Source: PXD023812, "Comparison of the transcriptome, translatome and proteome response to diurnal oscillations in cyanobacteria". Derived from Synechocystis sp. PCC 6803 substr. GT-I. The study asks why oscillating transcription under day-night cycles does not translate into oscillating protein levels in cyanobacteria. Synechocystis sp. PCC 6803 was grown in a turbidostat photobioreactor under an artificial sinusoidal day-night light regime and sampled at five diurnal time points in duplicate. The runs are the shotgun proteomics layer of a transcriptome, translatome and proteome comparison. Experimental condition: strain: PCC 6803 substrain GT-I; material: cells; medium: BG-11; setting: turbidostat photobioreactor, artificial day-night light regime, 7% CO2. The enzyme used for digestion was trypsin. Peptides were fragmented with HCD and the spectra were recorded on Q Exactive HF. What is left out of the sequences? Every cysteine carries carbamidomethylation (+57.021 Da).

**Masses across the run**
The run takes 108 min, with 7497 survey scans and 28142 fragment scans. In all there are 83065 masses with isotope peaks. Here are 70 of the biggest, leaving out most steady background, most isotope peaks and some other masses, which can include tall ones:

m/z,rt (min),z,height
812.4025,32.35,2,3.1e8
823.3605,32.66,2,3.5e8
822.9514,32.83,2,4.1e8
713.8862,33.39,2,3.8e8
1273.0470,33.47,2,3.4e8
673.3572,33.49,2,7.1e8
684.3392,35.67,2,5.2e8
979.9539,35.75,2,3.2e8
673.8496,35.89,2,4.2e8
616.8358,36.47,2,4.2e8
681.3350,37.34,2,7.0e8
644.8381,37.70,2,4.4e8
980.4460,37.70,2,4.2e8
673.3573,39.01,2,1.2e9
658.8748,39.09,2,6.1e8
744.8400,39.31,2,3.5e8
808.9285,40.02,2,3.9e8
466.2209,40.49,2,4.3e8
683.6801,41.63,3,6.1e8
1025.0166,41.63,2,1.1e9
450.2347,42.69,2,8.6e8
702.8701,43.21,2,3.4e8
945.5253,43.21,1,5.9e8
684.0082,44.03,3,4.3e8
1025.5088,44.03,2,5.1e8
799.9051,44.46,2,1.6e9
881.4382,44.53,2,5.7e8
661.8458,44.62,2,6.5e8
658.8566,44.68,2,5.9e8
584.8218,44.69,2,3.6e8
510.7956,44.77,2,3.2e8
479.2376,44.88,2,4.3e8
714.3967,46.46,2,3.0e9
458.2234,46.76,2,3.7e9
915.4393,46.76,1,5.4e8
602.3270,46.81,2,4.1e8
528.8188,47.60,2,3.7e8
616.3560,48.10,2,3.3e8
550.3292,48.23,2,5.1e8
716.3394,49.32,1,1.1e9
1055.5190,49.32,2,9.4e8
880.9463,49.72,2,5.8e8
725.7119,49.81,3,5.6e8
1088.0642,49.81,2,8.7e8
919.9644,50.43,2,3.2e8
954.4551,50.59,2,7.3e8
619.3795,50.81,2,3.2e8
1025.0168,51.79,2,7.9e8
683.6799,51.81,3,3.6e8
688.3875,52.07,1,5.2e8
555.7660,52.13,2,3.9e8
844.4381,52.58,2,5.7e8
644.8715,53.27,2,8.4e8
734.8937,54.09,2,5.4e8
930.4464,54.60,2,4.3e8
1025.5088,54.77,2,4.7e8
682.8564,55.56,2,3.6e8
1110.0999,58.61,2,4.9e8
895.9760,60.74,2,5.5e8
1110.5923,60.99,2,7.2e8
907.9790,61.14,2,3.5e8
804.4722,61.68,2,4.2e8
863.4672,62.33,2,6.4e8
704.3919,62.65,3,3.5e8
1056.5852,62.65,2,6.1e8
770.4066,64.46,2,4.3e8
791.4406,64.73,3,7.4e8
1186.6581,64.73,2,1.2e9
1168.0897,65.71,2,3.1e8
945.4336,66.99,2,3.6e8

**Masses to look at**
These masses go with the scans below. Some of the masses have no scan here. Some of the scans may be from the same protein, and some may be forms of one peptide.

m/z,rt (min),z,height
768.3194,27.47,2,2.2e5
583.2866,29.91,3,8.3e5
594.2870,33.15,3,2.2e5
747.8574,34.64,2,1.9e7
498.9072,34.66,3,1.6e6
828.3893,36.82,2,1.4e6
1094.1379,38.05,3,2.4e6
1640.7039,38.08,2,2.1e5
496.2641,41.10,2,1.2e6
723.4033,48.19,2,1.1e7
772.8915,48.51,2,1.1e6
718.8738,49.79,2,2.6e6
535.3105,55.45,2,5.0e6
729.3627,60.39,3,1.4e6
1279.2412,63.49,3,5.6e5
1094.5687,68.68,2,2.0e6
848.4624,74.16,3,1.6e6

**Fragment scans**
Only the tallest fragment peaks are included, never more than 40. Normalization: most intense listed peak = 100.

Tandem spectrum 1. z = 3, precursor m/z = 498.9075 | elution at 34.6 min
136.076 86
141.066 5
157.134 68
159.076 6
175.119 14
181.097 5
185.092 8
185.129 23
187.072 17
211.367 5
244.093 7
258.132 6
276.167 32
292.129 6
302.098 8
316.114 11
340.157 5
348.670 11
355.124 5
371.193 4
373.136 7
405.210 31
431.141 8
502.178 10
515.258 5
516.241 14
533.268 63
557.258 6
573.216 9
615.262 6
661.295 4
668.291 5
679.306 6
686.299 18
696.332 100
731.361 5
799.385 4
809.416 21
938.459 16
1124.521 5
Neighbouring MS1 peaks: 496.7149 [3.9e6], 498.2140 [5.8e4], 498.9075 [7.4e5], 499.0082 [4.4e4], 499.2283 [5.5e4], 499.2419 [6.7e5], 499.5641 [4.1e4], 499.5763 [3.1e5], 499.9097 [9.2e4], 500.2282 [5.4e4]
Sequence: AIADGEEIYQETR (firm, 99%)
Matched peaks: 175.119 y1 | 276.167 y2 | 405.210 y3 | 533.268 y4 | 696.332 y5 | 348.670 y5++ | 809.416 y6 | 938.459 y7 | 1124.521 y9 | 185.129 b2 | 371.193 b4 | 557.258 b6 | 686.299 b7 | 799.385 b8 | 515.258 y4-H2O | 516.241 y4-NH3 | 258.132 y4-H2O++ | 679.306 y5-NH3 | 340.157 y5-NH3++ | 668.291 b7-H2O | 157.134 a2 | 159.076 internal AD-CO | 187.072 internal AD | 244.093 internal ADG | 292.129 internal YQ | 302.098 internal DGE | 316.114 internal GEE | 373.136 internal ADGE | 431.141 internal DGEE | 136.076 imm Y

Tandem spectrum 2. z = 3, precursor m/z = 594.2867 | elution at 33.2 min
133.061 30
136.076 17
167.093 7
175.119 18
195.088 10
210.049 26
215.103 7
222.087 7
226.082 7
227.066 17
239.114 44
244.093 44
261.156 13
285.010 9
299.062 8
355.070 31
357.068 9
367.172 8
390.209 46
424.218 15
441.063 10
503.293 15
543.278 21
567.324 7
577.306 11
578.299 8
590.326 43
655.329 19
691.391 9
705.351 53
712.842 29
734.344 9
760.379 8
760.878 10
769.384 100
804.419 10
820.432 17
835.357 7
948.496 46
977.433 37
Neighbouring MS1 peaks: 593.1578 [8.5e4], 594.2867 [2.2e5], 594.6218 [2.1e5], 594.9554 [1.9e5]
Sequence: DQLDRYGEVDSISQR (firm, 99%)
Matched peaks: 175.119 y1 | 390.209 y3 | 503.293 y4 | 590.326 y5 | 705.351 y6 | 804.419 y7 | 655.329 y11++ | 712.842 y12++ | 769.384 y13++ | 244.093 b2 | 977.433 b8 | 760.379 y13-H2O++ | 760.878 y13-NH3++ | 226.082 b2-H2O | 227.066 b2-NH3 | 215.103 internal VD | 136.076 imm Y

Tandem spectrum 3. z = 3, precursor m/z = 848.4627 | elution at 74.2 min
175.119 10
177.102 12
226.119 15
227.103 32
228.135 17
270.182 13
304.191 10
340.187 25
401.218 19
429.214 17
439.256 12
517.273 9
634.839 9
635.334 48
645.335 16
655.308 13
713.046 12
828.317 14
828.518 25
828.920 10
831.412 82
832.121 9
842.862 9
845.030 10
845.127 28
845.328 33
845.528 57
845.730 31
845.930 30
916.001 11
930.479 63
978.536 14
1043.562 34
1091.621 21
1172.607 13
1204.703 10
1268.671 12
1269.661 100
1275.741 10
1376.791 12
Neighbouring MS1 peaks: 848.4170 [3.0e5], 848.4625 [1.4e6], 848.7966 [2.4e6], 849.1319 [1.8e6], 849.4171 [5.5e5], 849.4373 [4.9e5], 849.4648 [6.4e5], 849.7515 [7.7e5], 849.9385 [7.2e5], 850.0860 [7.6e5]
Sequence: GLVQISDPDELTAIIQAVIADHPK (good, 90%)
Matched peaks: 978.536 y9 | 1091.621 y10 | 1204.703 y11 | 1275.741 y12 | 1376.791 y13 | 916.001 y17++ | 270.182 b3

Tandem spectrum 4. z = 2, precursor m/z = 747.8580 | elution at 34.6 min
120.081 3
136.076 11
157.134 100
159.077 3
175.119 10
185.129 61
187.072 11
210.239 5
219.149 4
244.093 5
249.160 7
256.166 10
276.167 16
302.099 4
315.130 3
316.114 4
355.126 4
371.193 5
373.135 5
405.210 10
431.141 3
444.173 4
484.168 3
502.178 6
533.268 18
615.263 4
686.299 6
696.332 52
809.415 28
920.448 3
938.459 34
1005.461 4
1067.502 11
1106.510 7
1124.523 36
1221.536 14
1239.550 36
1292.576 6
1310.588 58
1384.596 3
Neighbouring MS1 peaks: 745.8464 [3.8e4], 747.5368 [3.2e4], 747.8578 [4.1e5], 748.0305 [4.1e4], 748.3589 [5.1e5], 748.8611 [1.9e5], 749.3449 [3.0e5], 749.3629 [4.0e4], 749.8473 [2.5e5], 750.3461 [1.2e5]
Same neutral mass as scan 1, at another charge and at about the same time. The peaks in common include that scan's y1, y2, y3, y4, y5, y6, y7 and y9.
Sequence: AIADGEEIYQETR (firm, 99%)
Matched peaks: 175.119 y1 | 276.167 y2 | 405.210 y3 | 533.268 y4 | 696.332 y5 | 809.415 y6 | 938.459 y7 | 1067.502 y8 | 1124.523 y9 | 1239.550 y10 | 1310.588 y11 | 185.129 b2 | 256.166 b3 | 371.193 b4 | 686.299 b7 | 920.448 y7-H2O | 1106.510 y9-H2O | 1221.536 y10-H2O | 1292.576 y11-H2O | 157.134 a2 | 159.077 internal AD-CO | 187.072 internal AD | 244.093 internal ADG | 302.099 internal DGE | 316.114 internal GEE | 373.135 internal ADGE | 431.141 internal DGEE | 136.076 imm Y

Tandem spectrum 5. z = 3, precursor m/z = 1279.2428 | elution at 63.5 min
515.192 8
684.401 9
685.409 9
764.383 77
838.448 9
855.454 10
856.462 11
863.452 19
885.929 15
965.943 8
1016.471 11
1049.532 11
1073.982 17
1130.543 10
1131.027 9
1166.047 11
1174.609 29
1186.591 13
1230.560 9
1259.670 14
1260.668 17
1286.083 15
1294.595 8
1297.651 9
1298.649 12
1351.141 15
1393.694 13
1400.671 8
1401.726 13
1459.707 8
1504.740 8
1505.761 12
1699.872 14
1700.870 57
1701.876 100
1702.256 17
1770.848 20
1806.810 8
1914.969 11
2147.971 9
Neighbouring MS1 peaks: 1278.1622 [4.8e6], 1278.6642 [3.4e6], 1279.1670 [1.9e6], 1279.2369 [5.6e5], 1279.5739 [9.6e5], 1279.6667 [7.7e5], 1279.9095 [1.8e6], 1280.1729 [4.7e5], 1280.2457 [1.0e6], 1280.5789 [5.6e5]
Sequence: AFSQN(deam)GDDEAVIQEAIDTCPVDCIHWVPYDELK (fair, 75%); alternatively something unlisted (speculative, 25%)
Matched peaks: 764.383 y6 | 863.452 y7 | 1049.532 y8 | 1186.591 y9 | 1459.707 y11 | 1770.848 y14 | 885.929 y14++ | 965.943 y15++ | 1016.471 y16++ | 1073.982 y17++ | 1166.047 y19++ | 1230.560 y20++ | 1294.595 y21++ | 1351.141 y22++ | 1400.671 y23++ | 1286.083 y21-NH3++

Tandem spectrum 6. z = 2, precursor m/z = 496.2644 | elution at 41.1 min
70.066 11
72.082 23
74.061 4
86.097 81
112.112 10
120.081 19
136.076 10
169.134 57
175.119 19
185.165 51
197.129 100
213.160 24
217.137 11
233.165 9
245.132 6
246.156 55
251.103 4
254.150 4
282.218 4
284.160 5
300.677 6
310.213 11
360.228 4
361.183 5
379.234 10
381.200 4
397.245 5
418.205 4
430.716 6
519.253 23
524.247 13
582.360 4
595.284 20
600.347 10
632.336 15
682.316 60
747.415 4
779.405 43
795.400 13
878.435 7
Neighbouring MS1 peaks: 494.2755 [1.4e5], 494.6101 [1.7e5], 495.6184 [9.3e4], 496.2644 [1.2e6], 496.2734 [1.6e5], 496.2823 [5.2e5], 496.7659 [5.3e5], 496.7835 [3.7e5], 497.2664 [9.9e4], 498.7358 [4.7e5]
Sequence: (+26)-LGLSAYDAR (fair, 70%); alternatively something unlisted (speculative, 30%)
Matched peaks: 175.119 y1 | 246.156 y2 | 361.183 y3 | 524.247 y4 | 595.284 y5 | 682.316 y6 | 795.400 y7 | 197.129 b2 | 310.213 b3 | 397.245 b4 | 418.205 y8-NH3++ | 379.234 b4-H2O | 112.112 a1 | 169.134 a2 | 282.218 a3 | 86.097 imm L/I | 136.076 imm Y

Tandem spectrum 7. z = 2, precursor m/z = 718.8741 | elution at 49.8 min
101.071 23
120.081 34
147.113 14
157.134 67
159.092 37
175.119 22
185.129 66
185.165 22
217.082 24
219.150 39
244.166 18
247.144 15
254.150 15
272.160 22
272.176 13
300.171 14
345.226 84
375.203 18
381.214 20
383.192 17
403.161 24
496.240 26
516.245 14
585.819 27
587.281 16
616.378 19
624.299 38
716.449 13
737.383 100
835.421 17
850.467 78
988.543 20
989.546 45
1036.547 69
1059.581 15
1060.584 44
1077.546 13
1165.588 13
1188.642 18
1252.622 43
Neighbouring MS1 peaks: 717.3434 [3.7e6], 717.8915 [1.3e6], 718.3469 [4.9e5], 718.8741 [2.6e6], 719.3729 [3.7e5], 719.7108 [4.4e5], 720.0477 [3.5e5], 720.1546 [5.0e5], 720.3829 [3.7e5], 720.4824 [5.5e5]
Sequence: LASEWIIQDYAK (firm, 99%)
Matched peaks: 147.113 y1 | 381.214 y3 | 496.240 y4 | 624.299 y5 | 737.383 y6 | 850.467 y7 | 1036.547 y8 | 1165.588 y9 | 1252.622 y10 | 185.129 b2 | 272.160 b3 | 587.281 b5 | 254.150 b3-H2O | 383.192 b4-H2O | 157.134 a2 | 244.166 a3 | 217.082 internal SE | 272.176 internal WI-CO | 300.171 internal WI | 403.161 internal SEW | 516.245 internal SEWI | 101.071 imm Q | 159.092 imm W

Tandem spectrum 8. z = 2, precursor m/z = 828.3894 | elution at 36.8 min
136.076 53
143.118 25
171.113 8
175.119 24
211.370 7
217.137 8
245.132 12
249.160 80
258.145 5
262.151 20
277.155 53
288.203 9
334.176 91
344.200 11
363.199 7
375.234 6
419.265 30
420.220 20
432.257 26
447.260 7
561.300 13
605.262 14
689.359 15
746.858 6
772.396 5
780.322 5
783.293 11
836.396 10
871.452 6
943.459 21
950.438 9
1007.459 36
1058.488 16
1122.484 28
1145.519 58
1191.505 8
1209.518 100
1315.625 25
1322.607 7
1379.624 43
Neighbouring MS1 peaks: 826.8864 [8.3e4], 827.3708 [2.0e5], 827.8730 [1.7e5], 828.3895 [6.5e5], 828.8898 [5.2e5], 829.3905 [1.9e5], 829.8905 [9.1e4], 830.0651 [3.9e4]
Sequence: YLGISDGNM(ox)QEGSLR (firm, 99%)
Matched peaks: 175.119 y1 | 288.203 y2 | 375.234 y3 | 432.257 y4 | 561.300 y5 | 689.359 y6 | 836.396 y7 | 950.438 y8 | 1007.459 y9 | 1122.484 y10 | 1209.518 y11 | 605.262 y11++ | 1322.607 y12 | 1379.624 y13 | 746.858 y14++ | 277.155 b2 | 334.176 b3 | 447.260 b4 | 772.396 y7-CH4SO | 943.459 y9-CH4SO | 1058.488 y10-CH4SO | 1145.519 y11-CH4SO | 1191.505 y11-H2O | 1315.625 y13-CH4SO | 249.160 a2 | 419.265 a4 | 143.118 internal LG-CO | 171.113 internal LG | 258.145 internal GIS | 136.076 imm Y

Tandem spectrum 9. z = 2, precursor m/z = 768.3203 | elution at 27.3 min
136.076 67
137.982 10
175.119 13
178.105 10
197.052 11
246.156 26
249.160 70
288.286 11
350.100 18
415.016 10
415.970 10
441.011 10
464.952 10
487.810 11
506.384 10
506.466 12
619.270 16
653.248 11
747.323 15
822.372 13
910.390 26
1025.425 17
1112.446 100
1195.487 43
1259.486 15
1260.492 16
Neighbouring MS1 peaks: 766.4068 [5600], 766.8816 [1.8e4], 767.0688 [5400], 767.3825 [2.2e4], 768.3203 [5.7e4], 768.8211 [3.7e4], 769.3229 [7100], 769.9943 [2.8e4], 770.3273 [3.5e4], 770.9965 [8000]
Sequence: YLM(ox)SDYQEEDAR (firm, 99%)
Matched peaks: 175.119 y1 | 246.156 y2 | 619.270 y5 | 747.323 y6 | 910.390 y7 | 1025.425 y8 | 1112.446 y9 | 1259.486 y10 | 1195.487 y10-CH4SO | 249.160 a2 | 350.100 internal M(ox)SD | 136.076 imm Y | 1260.492 y10 isotope

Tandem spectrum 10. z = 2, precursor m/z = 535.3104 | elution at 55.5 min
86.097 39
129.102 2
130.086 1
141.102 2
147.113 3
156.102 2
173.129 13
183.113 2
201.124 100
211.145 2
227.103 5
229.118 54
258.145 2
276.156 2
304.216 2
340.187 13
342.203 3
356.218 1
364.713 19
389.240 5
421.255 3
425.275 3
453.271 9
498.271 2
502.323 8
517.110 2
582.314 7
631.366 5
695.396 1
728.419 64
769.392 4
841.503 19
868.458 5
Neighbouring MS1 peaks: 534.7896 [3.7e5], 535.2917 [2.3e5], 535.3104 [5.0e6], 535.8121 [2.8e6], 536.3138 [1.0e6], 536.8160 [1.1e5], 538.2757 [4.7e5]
Sequence: DILPELLEK (firm, 99%)
Matched peaks: 147.113 y1 | 276.156 y2 | 389.240 y3 | 502.323 y4 | 631.366 y5 | 728.419 y6 | 364.713 y6++ | 841.503 y7 | 421.255 y7++ | 229.118 b2 | 342.203 b3 | 129.102 y1-H2O | 130.086 y1-NH3 | 258.145 y2-H2O | 201.124 a2 | 211.145 internal LP | 227.103 internal PE | 340.187 internal LPE | 356.218 internal ELL | 453.271 internal ILPE | 582.314 internal PELLE | 86.097 imm L/I

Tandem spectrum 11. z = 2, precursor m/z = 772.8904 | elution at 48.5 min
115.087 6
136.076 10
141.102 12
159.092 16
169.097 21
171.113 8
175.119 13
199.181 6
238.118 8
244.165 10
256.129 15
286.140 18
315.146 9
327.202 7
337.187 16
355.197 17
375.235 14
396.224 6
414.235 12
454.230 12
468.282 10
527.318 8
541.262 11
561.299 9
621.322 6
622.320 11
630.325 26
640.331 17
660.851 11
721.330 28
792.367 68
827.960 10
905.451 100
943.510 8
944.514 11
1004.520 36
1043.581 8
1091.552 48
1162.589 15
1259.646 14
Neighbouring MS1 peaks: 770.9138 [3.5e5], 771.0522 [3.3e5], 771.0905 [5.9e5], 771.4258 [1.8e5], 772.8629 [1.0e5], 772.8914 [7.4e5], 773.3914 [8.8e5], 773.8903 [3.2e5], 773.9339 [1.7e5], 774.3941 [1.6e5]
Sequence: LGDPASVIACADSIR (firm, 99%)
Matched peaks: 175.119 y1 | 375.235 y3 | 561.299 y5 | 721.330 y6 | 792.367 y7 | 905.451 y8 | 1004.520 y9 | 1091.552 y10 | 1162.589 y11 | 1259.646 y12 | 630.325 y12++ | 171.113 b2 | 286.140 b3 | 454.230 b5 | 541.262 b6 | 640.331 b7 | 621.322 y12-H2O++ | 622.320 b7-H2O | 141.102 internal PA-CO | 169.097 internal PA | 238.118 internal PAS-H2O | 256.129 internal PAS | 355.197 internal PASV | 468.282 internal PASVI

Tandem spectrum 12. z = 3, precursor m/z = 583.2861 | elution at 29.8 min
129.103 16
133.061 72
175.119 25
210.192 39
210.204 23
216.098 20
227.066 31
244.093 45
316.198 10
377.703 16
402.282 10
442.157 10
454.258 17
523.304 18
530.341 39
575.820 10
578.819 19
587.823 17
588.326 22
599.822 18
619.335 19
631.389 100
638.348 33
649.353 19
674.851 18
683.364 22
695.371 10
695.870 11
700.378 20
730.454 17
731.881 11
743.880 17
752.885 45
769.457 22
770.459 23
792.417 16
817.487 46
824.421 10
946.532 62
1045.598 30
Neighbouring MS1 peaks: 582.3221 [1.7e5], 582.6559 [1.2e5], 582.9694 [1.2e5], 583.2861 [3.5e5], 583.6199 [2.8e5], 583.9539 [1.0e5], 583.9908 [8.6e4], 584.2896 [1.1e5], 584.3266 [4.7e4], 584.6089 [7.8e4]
Sequence: DQDNTEVESVTGAVKR (firm, 99%)
Matched peaks: 175.119 y1 | 402.282 y3 | 530.341 y5 | 631.389 y6 | 316.198 y6++ | 730.454 y7 | 817.487 y8 | 946.532 y9 | 1045.598 y10 | 523.304 y10++ | 587.823 y11++ | 638.348 y12++ | 695.371 y13++ | 752.885 y14++ | 244.093 b2 | 578.819 y11-H2O++ | 743.880 y14-H2O++ | 227.066 b2-NH3 | 216.098 a2 | 588.326 y11++ isotope | 695.870 y13++ isotope

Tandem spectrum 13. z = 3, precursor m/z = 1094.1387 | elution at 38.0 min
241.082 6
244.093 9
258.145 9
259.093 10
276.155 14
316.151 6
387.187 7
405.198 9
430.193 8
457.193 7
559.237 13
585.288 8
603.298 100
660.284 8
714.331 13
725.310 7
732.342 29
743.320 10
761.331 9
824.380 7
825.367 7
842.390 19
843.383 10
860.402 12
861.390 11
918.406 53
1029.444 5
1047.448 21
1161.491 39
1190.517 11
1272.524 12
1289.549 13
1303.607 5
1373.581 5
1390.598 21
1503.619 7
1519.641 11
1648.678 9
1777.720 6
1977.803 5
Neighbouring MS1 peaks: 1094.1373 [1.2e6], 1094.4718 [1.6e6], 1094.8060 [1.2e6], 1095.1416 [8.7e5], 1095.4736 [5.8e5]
Sequence: TDVNETTVNTDIAEEEETQNEGEEPTEEK (firm, 99%)
Matched peaks: 276.155 y2 | 405.198 y3 | 603.298 y5 | 732.342 y6 | 861.390 y7 | 918.406 y8 | 1047.448 y9 | 1161.491 y10 | 1289.549 y11 | 1390.598 y12 | 1519.641 y13 | 1648.678 y14 | 1777.720 y15 | 1977.803 y17 | 316.151 b3 | 430.193 b4 | 559.237 b5 | 660.284 b6 | 761.331 b7 | 860.402 b8 | 1190.517 b11 | 1303.607 b12 | 258.145 y2-H2O | 387.187 y3-H2O | 585.288 y5-H2O | 714.331 y6-H2O | 1029.444 y9-H2O | 1272.524 y11-NH3 | 1373.581 y12-NH3 | 743.320 b7-H2O | 842.390 b8-H2O | 241.082 internal EE-H2O | 244.093 internal NE | 259.093 internal EE | 457.193 internal EEPT

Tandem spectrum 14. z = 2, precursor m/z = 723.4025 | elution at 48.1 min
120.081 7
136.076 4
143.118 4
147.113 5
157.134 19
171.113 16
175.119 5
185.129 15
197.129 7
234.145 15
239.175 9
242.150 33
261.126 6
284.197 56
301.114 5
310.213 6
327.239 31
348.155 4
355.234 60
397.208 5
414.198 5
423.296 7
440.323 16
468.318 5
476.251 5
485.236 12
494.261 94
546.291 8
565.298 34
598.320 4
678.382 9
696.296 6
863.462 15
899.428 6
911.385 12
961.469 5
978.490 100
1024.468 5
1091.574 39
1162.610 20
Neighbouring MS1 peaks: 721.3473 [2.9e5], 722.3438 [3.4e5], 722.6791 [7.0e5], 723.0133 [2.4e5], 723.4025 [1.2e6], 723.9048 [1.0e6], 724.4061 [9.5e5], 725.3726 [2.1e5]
Sequence: LGLAIN(deam)GQIAPYSK (firm, 99%)
Matched peaks: 147.113 y1 | 234.145 y2 | 397.208 y3 | 494.261 y4 | 565.298 y5 | 678.382 y6 | 863.462 y8 | 978.490 y9 | 1091.574 y10 | 546.291 y10++ | 1162.610 y11 | 171.113 b2 | 284.197 b3 | 355.234 b4 | 468.318 b5 | 476.251 y4-H2O | 961.469 y9-NH3 | 143.118 a2 | 327.239 a4 | 440.323 a5 | 157.134 internal LA-CO | 185.129 internal LA | 242.150 internal QI | 261.126 internal PY | 301.114 internal N(deam)GQ | 348.155 internal PYS | 414.198 internal IN(deam)GQ | 136.076 imm Y

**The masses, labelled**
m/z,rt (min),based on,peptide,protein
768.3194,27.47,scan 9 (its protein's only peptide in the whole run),YLM(ox)SDYQEEDAR,Slr0727 protein (P72671) (rests on one peptide)
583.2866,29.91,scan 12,DQDNTEVESVTGAVKR,Slr0962 protein (P72852)
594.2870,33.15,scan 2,DQLDRYGEVDSISQR,murT
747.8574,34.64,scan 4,AIADGEEIYQETR,gatB
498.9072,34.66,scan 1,AIADGEEIYQETR,gatB
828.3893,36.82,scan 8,YLGISDGNM(ox)QEGSLR,gatB
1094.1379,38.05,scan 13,TDVNETTVNTDIAEEEETQNEGEEPTEEK,Slr0962 protein (P72852)
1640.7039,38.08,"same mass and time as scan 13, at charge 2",TDVNETTVNTDIAEEEETQNEGEEPTEEK,Slr0962 protein (P72852)
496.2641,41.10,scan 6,(+26)-LGLSAYDAR (uncertain),"gatB, if the peptide is right"
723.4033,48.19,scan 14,LGLAIN(deam)GQIAPYSK,gatB
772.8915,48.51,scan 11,LGDPASVIACADSIR,galE
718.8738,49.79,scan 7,LASEWIIQDYAK,galE
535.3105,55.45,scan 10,DILPELLEK,gatB
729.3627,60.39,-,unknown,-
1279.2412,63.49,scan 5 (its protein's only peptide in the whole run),AFSQN(deam)GDDEAVIQEAIDTCPVDCIHWVPYDELK (uncertain),"Ferredoxin (Q55980), if the peptide is right (rests on one peptide)"
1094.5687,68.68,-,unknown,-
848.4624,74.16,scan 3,GLVQISDPDELTAIIQAVIADHPK,gatB

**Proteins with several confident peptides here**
- Scans 1, 3, 4, 8, 10 and 14: 5 peptides of Aspartyl/glutamyl-tRNA(Asn/Gln) amidotransferase subunit B (gatB, P74215). These scans cover residues 69-82, 196-210, 254-266, 408-416 and 428-451 of its 495 residues. Scan 6 may belong here too.
- Scans 7 and 11: 2 peptides of UDP-glucose 4-epimerase (galE, P72903). These scans cover residues 151-162 and 288-302 of its 340 residues.
- Scans 12 and 13: 2 peptides of Slr0962 protein (slr0962, P72852). These scans cover residues 124-139 and 443-471 of its 477 residues.